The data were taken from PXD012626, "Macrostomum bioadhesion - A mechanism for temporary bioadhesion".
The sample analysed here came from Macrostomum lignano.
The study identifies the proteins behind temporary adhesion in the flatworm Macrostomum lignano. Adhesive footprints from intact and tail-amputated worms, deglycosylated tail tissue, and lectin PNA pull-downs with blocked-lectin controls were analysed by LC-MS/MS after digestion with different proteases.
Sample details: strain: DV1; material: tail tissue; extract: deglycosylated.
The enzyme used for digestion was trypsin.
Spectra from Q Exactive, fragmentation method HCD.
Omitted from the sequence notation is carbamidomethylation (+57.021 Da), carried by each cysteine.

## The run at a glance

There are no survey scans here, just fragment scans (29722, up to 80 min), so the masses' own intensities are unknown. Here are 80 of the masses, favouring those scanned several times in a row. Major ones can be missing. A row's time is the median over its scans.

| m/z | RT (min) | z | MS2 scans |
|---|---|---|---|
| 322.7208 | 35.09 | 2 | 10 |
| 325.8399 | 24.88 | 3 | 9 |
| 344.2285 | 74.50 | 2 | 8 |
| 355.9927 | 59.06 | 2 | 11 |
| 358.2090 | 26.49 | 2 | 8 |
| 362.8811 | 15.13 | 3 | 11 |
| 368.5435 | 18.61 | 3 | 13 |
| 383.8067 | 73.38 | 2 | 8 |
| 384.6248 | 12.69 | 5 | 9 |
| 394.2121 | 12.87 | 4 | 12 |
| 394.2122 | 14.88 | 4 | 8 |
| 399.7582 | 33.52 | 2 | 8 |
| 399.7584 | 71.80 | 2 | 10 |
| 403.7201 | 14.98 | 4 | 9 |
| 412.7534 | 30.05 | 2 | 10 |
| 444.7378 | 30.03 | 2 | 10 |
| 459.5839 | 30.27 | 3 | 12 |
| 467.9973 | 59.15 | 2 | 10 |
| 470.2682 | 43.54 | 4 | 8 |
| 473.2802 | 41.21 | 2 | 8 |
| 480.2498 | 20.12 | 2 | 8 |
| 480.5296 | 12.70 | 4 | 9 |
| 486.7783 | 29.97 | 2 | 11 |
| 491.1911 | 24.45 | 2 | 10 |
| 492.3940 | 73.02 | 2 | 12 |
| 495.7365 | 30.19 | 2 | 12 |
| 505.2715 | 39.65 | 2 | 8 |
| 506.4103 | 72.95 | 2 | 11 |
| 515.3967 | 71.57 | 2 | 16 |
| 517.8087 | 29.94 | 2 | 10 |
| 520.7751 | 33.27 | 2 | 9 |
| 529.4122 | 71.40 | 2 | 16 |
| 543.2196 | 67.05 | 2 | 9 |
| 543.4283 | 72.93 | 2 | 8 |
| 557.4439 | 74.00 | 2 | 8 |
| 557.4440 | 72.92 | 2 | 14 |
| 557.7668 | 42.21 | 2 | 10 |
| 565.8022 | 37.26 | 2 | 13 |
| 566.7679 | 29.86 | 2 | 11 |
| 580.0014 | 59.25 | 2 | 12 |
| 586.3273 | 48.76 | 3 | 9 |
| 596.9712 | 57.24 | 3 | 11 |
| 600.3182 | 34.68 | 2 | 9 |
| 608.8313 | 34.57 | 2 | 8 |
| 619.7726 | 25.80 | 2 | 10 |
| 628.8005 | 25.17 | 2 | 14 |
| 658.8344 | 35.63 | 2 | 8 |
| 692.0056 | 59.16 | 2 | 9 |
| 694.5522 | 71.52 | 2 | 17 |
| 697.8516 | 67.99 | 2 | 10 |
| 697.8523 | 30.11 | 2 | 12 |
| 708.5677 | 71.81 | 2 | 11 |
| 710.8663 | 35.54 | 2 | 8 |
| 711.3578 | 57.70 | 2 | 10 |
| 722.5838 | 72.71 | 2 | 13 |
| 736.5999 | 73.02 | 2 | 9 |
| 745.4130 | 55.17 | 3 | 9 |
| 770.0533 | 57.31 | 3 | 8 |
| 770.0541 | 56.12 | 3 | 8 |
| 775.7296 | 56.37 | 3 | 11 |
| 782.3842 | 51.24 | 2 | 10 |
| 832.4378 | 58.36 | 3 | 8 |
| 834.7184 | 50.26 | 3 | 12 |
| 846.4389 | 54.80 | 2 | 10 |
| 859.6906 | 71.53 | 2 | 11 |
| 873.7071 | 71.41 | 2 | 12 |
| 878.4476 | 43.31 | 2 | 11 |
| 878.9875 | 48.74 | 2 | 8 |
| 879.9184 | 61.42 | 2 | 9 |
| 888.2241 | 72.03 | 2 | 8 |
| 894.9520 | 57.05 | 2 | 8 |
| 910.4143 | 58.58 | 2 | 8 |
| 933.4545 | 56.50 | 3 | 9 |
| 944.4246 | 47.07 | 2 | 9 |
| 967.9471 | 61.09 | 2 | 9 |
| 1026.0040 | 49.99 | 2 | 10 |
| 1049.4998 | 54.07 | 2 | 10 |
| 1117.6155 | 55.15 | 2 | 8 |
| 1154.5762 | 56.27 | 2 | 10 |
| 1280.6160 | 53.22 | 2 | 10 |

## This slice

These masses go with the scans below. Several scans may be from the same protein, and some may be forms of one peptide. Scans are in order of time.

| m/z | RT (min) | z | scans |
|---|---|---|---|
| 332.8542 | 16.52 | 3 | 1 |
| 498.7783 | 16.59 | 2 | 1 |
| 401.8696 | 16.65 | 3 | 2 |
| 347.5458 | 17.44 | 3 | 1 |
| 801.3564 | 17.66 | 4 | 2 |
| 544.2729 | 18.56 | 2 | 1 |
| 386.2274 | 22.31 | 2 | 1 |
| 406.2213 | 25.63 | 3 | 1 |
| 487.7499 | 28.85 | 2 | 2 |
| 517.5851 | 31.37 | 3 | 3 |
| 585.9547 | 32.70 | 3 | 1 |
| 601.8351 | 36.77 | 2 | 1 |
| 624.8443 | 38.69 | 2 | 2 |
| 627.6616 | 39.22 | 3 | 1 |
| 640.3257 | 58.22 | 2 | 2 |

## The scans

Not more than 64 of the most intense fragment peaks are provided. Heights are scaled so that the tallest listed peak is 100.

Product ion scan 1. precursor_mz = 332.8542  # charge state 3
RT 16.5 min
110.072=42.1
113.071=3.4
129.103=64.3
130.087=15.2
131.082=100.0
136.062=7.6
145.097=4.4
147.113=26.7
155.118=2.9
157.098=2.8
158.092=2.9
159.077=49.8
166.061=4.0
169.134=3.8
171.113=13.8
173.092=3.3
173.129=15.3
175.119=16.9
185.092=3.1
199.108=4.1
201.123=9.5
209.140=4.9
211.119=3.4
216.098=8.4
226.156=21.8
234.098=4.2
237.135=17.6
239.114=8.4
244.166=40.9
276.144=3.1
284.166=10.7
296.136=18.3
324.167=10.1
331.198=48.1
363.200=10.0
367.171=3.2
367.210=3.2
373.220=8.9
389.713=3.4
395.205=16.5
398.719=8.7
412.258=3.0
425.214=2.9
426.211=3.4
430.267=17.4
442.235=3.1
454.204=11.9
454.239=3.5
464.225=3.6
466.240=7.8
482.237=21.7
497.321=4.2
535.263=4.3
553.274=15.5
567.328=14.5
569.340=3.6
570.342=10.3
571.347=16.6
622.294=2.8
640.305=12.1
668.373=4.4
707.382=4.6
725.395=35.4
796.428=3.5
Plausible peptides:
1) ISAGTHVSPK, confident, 99%
Source protein: HECT domain-containing protein (A0A1I8HMT7)
What each peak is: 129.103 y1-H2O, 331.198 y3, 110.072 immonium H, 244.166 y2, 725.395 y7, 147.113 y1, 226.156 y2-H2O, 296.136 int GTH, 430.267 y4, 395.205 int GTHV, 173.129 a2, 130.087 y1-NH3, 567.328 y5, 284.166 y5++, 324.167 int HVS, 363.200 y7++, 201.123 b2, 398.719 y8++, 216.098 int SAG, 707.382 y7-H2O, 668.373 y6, 796.428 y8, 389.713 y8-H2O++, 367.171 int AGTH, 442.235 y9++, 412.258 y4-H2O, 425.214 int THVS, 157.098 y3-H2O++

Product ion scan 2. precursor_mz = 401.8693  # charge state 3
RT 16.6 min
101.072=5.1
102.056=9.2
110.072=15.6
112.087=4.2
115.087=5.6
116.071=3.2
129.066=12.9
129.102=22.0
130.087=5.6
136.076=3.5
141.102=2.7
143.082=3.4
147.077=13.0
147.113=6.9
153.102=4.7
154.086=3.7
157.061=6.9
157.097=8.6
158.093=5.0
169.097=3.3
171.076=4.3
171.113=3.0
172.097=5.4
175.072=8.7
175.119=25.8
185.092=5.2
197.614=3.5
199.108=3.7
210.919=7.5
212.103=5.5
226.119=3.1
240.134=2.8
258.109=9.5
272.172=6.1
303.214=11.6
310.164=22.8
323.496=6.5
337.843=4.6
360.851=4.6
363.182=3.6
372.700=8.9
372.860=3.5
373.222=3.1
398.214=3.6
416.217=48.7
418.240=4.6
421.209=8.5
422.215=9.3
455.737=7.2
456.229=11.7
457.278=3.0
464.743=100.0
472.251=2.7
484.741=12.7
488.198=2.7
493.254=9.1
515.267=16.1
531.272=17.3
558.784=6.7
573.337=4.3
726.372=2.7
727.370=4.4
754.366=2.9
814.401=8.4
Plausible peptides:
1) SSTPSGRPAGMR, confident, 99%
Source protein: Rootletin (A0A1I8FWZ5)
What each peak is: 464.743 y9++, 416.217 y8++, 175.119 y1, 310.164 y9+++, 531.272 y5, 515.267 y10++, 147.077 a2, 129.066 int AG, 456.229 y9-NH3++, 258.109 b3-H2O, 372.700 y7++, 175.072 b2, 157.097 int PS-CO, 421.209 b9++, 814.401 y8-NH3, 455.737 y9-H2O++, 157.061 b2-H2O, 558.784 y11++, 185.092 int PS, 101.072 int AG-CO, 158.093 y1-NH3, 727.370 y7-NH3, 112.087 immonium R-NH3, 199.108 int TP, 398.214 int PSGR, 363.182 y3, 372.860 y11+++, 169.097 int PA, 226.119 int PAG, 171.113 int TP-CO, 141.102 int PA-CO

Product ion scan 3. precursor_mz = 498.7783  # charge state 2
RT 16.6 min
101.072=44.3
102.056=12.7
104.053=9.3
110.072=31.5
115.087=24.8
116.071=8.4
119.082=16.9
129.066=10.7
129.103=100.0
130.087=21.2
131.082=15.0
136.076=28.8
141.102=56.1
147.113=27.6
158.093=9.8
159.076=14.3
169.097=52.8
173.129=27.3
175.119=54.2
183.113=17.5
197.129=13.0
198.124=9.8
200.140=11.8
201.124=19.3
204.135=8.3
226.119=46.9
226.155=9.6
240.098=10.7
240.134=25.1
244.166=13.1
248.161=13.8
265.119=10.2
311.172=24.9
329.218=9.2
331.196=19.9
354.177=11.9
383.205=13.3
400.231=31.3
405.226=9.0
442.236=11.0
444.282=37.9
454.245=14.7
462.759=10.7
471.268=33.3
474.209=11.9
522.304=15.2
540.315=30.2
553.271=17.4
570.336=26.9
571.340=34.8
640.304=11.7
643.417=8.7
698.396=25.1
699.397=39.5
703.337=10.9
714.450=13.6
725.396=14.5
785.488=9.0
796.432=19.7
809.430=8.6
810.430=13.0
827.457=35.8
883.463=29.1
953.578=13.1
The same neutral mass as scan 1, in a different charge state and at about the same time. Shared peaks include that scan's b2, y1, y2, y3, y7, y8 and y9++.
Plausible peptides:
1) ISAGTHVSPK, confident, 99%
Source protein: HECT domain-containing protein (A0A1I8HMT7)
What each peak is: 129.103 y1-H2O, 110.072 immonium H, 883.463 y9, 147.113 y1, 173.129 a2, 311.172 b4-H2O, 130.087 y1-NH3, 331.196 y3, 796.432 y8, 201.124 b2, 183.113 b2-H2O, 725.396 y7, 244.166 y2, 442.236 y9++
Looks chimeric with: KPAAATPAAAAKPVTK [z=3] - 226.155 b2, 248.161 y2, 444.282 y4, 540.315 b6, 643.417 y6, 714.450 y7, 785.488 y8, 953.578 y10

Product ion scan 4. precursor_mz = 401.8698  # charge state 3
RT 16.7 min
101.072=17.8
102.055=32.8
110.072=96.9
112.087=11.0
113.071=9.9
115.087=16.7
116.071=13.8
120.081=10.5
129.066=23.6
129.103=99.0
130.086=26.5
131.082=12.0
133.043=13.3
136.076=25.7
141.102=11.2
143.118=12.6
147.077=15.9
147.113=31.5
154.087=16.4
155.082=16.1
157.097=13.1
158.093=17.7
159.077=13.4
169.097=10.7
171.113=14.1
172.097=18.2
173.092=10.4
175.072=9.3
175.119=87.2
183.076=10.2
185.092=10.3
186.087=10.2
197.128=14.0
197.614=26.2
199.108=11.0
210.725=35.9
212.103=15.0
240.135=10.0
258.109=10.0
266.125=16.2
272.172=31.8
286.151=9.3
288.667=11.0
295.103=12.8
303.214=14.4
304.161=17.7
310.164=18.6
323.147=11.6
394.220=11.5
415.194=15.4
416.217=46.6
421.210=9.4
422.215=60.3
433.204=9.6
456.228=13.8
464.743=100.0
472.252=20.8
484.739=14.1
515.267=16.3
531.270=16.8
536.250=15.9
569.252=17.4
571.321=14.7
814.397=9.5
Same precursor as scan 2 and at about the same time. Recurring here: scan 2's b2, b9++, y1, y5, y8++, y9++, y9+++ and y10++.
Plausible peptides:
1) SSTPSGRPAGMR, confident, 99%
Source protein: Rootletin (A0A1I8FWZ5)
What each peak is: 464.743 y9++, 175.119 y1, 416.217 y8++, 310.164 y9+++, 158.093 y1-NH3, 531.270 y5, 515.267 y10++, 147.077 a2, 456.228 y9-NH3++, 112.087 immonium R-NH3, 258.109 b3-H2O, 814.397 y8-NH3, 421.210 b9++, 175.072 b2

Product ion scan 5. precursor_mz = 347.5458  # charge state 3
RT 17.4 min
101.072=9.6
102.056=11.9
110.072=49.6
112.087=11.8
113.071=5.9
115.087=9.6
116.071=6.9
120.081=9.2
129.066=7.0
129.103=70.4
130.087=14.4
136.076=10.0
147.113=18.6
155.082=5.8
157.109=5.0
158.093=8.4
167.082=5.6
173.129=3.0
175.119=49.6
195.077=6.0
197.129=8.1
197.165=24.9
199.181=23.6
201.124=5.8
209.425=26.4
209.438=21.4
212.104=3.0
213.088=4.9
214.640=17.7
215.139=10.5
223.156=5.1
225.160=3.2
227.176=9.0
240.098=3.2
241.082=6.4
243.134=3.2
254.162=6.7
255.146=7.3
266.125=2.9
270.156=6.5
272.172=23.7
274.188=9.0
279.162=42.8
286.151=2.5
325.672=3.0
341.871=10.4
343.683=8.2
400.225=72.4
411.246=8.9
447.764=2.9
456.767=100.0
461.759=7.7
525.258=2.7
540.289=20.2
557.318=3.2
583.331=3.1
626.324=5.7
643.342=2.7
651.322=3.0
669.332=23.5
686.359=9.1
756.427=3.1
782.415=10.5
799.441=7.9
Plausible peptides:
1) KILEERPR, confident, 99%
Source protein: HECT domain-containing protein (A0A1I8HMT7)
What each peak is: 456.767 y7++, 400.225 y6++, 175.119 y1, 279.162 y4++, 272.172 y2, 199.181 int IL-CO, 669.332 y5-NH3, 540.289 y4-NH3, 214.640 y3++, 102.056 immonium E, 112.087 immonium R-NH3, 782.415 y6-NH3, 215.139 int LE-CO, 341.871 prec-NH3+++, 686.359 y5, 227.176 int IL, 411.246 y3-NH3, 158.093 y1-NH3, 343.683 y5++, 799.441 y6, 255.146 y2-NH3, 254.162 y2-H2O, 270.156 y4-H2O++, 157.109 y1-H2O, 557.318 y4, 243.134 int LE, 225.160 b2-NH3, 447.764 y7-H2O++, 286.151 int ER

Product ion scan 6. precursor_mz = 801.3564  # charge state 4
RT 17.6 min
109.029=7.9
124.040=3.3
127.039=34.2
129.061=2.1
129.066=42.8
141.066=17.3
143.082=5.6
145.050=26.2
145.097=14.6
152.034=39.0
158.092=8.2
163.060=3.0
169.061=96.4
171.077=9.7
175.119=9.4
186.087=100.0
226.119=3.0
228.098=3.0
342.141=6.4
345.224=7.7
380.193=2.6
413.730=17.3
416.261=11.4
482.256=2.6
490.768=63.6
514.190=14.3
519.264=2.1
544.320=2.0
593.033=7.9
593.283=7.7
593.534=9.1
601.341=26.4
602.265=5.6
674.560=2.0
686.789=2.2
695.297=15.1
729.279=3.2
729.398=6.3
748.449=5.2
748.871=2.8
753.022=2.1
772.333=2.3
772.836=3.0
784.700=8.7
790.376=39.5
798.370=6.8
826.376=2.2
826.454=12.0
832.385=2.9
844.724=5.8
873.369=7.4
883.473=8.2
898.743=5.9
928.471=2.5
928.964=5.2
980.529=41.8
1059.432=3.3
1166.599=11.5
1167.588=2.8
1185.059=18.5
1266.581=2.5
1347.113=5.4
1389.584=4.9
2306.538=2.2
Plausible peptides: unidentified

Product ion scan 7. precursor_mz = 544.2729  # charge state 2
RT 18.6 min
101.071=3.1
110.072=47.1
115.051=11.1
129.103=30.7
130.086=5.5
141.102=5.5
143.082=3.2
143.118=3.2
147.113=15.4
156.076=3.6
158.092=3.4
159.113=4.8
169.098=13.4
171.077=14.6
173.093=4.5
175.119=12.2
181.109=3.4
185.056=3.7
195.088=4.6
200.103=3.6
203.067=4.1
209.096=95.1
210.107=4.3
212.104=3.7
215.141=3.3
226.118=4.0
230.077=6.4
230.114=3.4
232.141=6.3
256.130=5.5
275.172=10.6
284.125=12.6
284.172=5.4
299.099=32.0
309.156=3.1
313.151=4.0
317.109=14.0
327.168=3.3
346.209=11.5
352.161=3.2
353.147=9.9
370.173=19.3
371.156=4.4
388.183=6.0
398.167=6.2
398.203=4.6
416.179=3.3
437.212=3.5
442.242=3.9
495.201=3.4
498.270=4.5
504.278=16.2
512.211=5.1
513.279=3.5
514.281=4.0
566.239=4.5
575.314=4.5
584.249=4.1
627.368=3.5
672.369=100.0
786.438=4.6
Plausible peptides:
1) GGDSVPASAAGAK, confident, 99%
Source protein: Charged multivesicular body protein 4a (A0A1I8GTJ0)
What each peak is: 672.369 y8, 299.099 b4-H2O, 129.103 y1-H2O, 504.278 y6, 147.113 y1, 317.109 b4, 346.209 y4, 115.051 b2, 275.172 y3, 230.077 b3, 398.167 b5-H2O, 388.183 a5, 256.130 int PAS, 130.086 y1-NH3, 398.203 int PASAA, 575.314 y7, 212.104 int ASA-H2O, 200.103 int AAG, 230.114 int ASA, 327.168 int PASA, 416.179 b5

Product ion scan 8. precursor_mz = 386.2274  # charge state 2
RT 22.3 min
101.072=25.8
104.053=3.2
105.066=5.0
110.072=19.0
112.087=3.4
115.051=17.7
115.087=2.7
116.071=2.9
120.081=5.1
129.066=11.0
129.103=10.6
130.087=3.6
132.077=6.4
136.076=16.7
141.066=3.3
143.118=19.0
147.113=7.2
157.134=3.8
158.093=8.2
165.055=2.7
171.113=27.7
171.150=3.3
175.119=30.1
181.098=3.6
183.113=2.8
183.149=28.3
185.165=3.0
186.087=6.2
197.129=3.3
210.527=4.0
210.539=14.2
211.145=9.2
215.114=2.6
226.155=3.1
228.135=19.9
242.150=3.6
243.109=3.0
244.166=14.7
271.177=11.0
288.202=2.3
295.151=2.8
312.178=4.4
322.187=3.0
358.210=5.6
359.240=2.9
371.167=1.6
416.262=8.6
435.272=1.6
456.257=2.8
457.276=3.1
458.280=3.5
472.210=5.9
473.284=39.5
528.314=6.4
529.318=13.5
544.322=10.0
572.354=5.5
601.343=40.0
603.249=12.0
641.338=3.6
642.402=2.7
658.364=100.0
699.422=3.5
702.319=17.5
Plausible peptides:
1) LGGAGGALR, confident, 99%
Source protein: Rootletin (A0A1I8FWZ5)
What each peak is: 658.364 y8, 601.343 y7, 473.284 y5, 175.119 y1, 171.113 b2, 101.072 int GA-CO, 228.135 b3, 143.118 a2, 115.051 int GG, 129.066 int GA, 271.177 y2-NH3, 544.322 y6, 416.262 y4, 158.093 y1-NH3, 186.087 int GGA, 641.338 y8-NH3, 242.150 int GAL, 112.087 immonium R-NH3, 243.109 int GGAG, 359.240 y3, 456.257 y5-NH3, 288.202 y2

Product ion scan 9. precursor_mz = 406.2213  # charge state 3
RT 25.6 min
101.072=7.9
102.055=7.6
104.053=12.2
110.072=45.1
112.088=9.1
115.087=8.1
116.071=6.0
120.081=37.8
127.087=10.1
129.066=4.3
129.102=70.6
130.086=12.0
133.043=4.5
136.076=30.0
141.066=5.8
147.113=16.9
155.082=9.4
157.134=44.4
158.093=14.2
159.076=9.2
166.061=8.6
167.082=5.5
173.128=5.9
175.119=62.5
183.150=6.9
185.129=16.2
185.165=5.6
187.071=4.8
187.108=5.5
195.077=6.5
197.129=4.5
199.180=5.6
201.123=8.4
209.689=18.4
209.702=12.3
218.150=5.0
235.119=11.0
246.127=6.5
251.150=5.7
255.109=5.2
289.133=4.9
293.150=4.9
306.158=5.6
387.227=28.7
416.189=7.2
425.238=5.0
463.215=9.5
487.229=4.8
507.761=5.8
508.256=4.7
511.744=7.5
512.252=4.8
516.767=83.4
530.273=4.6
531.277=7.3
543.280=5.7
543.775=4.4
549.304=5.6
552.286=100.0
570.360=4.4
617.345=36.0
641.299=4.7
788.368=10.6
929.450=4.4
Plausible peptides:
1) LAGSDRPLTMR, confident, 99%
Source protein: KHDC4/BBP-like KH-domain type I domain-containing protein (BOX15_Mlig008563g5, A0A267FMW7)
What each peak is: 552.286 y10++, 516.767 y9++, 175.119 y1, 157.134 a2, 617.345 y5, 387.227 y6++, 185.129 b2, 158.093 y1-NH3, 104.053 immonium M, 112.088 immonium R-NH3, 101.072 int AG-CO, 416.189 int GSDR, 507.761 y9-H2O++, 543.280 y10-H2O++, 306.158 y2, 289.133 y2-NH3, 508.256 y9-NH3++, 543.775 y10-NH3++, 129.066 int AG

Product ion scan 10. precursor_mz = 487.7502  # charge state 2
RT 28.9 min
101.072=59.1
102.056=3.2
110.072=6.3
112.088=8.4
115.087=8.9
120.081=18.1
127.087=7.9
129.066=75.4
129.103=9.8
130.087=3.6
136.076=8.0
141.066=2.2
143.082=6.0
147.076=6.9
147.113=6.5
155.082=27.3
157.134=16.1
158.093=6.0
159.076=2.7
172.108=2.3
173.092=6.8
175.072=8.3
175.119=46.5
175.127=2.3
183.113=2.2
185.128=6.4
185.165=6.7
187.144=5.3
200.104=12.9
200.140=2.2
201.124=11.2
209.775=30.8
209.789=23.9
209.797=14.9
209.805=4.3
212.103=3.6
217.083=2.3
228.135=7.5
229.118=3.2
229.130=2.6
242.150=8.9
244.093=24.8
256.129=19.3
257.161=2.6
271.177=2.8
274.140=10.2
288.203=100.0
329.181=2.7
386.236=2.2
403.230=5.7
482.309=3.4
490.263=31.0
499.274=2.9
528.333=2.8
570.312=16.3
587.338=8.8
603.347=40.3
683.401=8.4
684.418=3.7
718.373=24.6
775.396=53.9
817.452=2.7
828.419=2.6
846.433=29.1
Plausible peptides:
1) GAAGDLSDIR, confident, 99%
Source protein: Rootletin (A0A1I8FWZ5)
What each peak is: 288.203 y2, 129.066 b2, 101.072 a2, 775.396 y7, 175.119 y1, 603.347 y5, 490.263 y4, 846.433 y8, 244.093 int AGD, 718.373 y6, 200.104 b3, 201.124 int LS, 115.087 int AA-CO, 112.088 immonium R-NH3, 143.082 int AA, 158.093 y1-NH3, 403.230 y3, 229.118 int DL, 271.177 y2-NH3, 828.419 y8-H2O, 172.108 a3, 183.113 int LS-H2O

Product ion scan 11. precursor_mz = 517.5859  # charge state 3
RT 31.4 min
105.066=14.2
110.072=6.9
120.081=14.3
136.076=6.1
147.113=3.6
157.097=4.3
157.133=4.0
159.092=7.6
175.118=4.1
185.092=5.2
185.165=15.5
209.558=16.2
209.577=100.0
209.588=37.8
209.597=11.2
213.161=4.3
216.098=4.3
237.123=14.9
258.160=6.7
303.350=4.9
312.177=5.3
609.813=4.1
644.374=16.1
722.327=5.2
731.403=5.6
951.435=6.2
Plausible peptides: not identified

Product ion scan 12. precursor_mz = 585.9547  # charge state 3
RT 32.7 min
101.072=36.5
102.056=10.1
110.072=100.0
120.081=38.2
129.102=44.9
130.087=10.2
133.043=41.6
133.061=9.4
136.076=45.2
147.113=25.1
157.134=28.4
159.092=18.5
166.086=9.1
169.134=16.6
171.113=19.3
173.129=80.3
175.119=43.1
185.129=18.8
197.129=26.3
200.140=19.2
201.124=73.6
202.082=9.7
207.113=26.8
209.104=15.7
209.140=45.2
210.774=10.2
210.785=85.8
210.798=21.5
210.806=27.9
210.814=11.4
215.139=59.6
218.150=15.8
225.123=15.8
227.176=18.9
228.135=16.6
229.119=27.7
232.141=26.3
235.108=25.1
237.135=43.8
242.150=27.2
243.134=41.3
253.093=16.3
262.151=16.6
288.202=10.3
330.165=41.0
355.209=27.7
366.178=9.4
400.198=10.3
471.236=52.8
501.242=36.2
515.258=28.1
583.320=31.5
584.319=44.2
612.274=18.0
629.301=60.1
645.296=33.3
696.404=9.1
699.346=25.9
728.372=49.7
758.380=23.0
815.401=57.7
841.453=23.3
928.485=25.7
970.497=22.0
Plausible peptides:
1) HVYAIDCSNIIDHAK, confident, 99%
Source protein: Uncharacterized protein (BOX15_Mlig011801g1, A0A267EFH1)
What each peak is: 110.072 immonium H, 201.124 y2-NH3, 471.236 b4, 136.076 immonium Y, 209.140 a2, 129.102 y1-H2O, 584.319 b5, 237.135 b2, 133.043 immonium C(cam), 583.320 y5, 355.209 y3, 699.346 b6, 147.113 y1, 200.140 y2-H2O, 218.150 y2, 400.198 b3, 130.087 y1-NH3, 366.178 int IDH, 696.404 y6

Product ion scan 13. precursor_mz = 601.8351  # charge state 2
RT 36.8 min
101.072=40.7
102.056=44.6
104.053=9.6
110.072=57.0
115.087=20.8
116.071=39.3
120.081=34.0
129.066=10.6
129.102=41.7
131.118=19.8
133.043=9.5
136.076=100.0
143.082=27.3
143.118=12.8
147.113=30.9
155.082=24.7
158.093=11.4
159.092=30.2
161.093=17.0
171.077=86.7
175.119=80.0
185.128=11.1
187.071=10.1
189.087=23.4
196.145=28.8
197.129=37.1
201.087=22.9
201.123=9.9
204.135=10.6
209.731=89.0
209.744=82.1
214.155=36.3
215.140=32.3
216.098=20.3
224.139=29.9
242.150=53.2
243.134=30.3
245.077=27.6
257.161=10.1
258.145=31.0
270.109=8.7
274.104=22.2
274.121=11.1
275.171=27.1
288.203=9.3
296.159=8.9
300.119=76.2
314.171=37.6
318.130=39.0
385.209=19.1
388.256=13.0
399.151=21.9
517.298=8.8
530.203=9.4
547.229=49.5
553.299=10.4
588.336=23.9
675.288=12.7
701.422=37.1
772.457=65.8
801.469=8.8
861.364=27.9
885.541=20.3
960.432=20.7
Plausible peptides:
1) STEIALAEIQK, confident, 99%
Source protein: HECT domain-containing protein (A0A1I8HMT7)
What each peak is: 171.077 b2-H2O, 300.119 b3-H2O, 772.457 y7, 102.056 immonium E, 129.102 y1-H2O, 101.072 immonium Q, 318.130 b3, 314.171 int EIA, 701.422 y6, 258.145 y2-NH3, 147.113 y1, 275.171 y2, 588.336 y5, 189.087 b2, 885.541 y8, 385.209 int ALAE, 161.093 a2, 388.256 y3, 257.161 y2-H2O, 296.159 int EIA-H2O, 517.298 y4

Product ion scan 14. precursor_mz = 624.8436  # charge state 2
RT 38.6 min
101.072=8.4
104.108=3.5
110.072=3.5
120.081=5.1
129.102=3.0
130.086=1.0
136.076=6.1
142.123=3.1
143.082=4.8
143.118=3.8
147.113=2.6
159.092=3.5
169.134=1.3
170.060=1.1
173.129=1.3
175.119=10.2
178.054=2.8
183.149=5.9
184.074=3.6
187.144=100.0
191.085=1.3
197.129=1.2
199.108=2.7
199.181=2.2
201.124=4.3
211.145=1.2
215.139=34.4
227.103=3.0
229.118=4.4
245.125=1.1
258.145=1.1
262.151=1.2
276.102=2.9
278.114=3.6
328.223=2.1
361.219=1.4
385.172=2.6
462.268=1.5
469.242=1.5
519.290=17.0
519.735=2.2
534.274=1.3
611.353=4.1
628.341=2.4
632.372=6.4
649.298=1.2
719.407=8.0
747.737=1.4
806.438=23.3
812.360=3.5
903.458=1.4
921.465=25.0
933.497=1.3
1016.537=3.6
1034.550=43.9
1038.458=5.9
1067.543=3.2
Plausible peptides:
1) TILDSSLGTVSR, confident, 99%
Source protein: Rootletin (A0A1I8FWZ5)
What each peak is: 187.144 a2, 1034.550 y10, 215.139 b2, 921.465 y9, 806.438 y8, 519.290 y5, 175.119 y1, 719.407 y7, 632.372 y6, 229.118 int LD, 201.124 int SL, 1016.537 y10-H2O, 328.223 b3, 462.268 y4, 361.219 y3, 903.458 y9-H2O, 173.129 int SL-CO, 262.151 y2, 197.129 b2-H2O, 258.145 int SLG, 245.125 y2-NH3

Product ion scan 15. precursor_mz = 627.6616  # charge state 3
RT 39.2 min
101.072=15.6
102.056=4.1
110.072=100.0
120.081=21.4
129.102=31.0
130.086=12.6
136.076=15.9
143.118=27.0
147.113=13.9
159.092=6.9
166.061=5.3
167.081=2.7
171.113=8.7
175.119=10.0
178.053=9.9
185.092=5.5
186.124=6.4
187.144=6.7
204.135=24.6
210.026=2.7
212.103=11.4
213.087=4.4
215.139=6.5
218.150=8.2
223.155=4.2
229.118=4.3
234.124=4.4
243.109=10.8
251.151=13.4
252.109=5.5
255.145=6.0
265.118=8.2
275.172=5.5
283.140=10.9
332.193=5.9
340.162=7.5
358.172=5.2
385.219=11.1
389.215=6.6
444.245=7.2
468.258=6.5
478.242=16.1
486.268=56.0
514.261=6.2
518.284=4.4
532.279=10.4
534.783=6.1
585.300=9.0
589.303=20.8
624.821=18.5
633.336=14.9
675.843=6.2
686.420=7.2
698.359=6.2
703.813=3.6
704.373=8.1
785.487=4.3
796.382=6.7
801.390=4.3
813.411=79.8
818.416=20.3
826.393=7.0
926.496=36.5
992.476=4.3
Plausible peptides:
1) RLDEALDLHNAFPGGAGK, confident, 99%
Source protein: Rootletin (A0A1I8FWZ5)
What each peak is: 110.072 immonium H, 813.411 b7, 486.268 y6, 926.496 b8, 129.102 y1-H2O, 204.135 y2, 120.081 immonium F, 589.303 b10++, 818.416 y9, 624.821 b11++, 478.242 y10++, 633.336 y7, 147.113 y1, 251.151 int LH, 130.086 y1-NH3, 212.103 int PGG, 385.219 b3, 283.140 int PGGA, 243.109 int GGAG, 532.279 b9++, 585.300 b5, 704.373 y8, 340.162 int PGGAG, 796.382 b7-NH3, 389.215 y5, 186.124 y2-H2O, 514.261 b4, 698.359 b12++, 675.843 y14-NH3++, 534.783 y11++, 332.193 y4, 252.109 int HN, 275.172 y3, 801.390 y9-NH3, 229.118 int LD, 223.155 int LH-CO, 102.056 immonium E

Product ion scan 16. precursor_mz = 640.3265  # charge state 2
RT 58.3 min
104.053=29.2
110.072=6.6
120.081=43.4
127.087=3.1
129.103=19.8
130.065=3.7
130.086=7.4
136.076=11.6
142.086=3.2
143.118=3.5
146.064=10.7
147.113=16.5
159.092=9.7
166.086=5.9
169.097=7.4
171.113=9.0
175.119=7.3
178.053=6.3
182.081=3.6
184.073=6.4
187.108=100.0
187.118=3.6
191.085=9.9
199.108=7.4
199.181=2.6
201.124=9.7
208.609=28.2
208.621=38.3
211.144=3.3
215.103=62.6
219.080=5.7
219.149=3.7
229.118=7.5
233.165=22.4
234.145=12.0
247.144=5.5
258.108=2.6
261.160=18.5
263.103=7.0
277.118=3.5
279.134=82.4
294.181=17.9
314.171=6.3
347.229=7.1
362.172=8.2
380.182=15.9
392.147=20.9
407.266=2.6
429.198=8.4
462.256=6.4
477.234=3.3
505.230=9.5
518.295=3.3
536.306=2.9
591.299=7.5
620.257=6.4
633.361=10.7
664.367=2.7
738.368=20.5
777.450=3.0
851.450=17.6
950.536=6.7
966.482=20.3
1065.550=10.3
Plausible peptides:
1) DVVDIFEDISK, confident, 99%
Source protein: HECT domain-containing protein (A0A1I8HMT7)
What each peak is: 187.108 a2, 215.103 b2, 120.081 immonium F, 392.147 int FED, 738.368 y6, 966.482 y8, 129.103 y1-H2O, 851.450 y7, 147.113 y1, 234.145 y2, 1065.550 y9, 505.230 int DIFE, 429.198 b4, 591.299 y5, 130.086 y1-NH3, 347.229 y3, 462.256 y4, 314.171 b3

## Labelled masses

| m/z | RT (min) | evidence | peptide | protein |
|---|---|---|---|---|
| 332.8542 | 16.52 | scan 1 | ISAGTHVSPK | HECT domain-containing protein (A0A1I8HMT7) |
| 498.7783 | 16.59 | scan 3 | ISAGTHVSPK | HECT domain-containing protein (A0A1I8HMT7) |
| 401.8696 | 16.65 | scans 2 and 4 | SSTPSGRPAGMR | Rootletin (A0A1I8FWZ5) |
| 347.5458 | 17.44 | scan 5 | KILEERPR | HECT domain-containing protein (A0A1I8HMT7) |
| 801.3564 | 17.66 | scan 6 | unknown | - |
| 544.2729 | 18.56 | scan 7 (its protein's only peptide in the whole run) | GGDSVPASAAGAK | Charged multivesicular body protein 4a (A0A1I8GTJ0) (rests on one peptide) |
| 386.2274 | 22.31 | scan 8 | LGGAGGALR | Rootletin (A0A1I8FWZ5) |
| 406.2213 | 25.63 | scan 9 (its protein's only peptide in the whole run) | LAGSDRPLTMR | KHDC4/BBP-like KH-domain type I domain-containing protein (A0A267FMW7) (rests on one peptide) |
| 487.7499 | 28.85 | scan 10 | GAAGDLSDIR | Rootletin (A0A1I8FWZ5) |
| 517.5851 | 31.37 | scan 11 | unknown | - |
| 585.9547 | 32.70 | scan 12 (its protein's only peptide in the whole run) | HVYAIDCSNIIDHAK | Uncharacterized protein (A0A267EFH1) (rests on one peptide) |
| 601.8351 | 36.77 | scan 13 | STEIALAEIQK | HECT domain-containing protein (A0A1I8HMT7) |
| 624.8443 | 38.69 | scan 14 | TILDSSLGTVSR | Rootletin (A0A1I8FWZ5) |
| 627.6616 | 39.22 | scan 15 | RLDEALDLHNAFPGGAGK | Rootletin (A0A1I8FWZ5) |
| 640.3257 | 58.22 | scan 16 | DVVDIFEDISK | HECT domain-containing protein (A0A1I8HMT7) |

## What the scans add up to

- Scans 1, 3, 5, 13 and 16: 4 peptides of HECT domain-containing protein (A0A1I8HMT7). These scans cover residues 706-724, 745-755 and 958-967 of its 1179 residues.
- Scans 2, 4, 8, 10, 14 and 15: 5 peptides of Rootletin (A0A1I8FWZ5). These scans cover residues 2025-2046, 2061-2078 and 2086-2106 of its 2178 residues.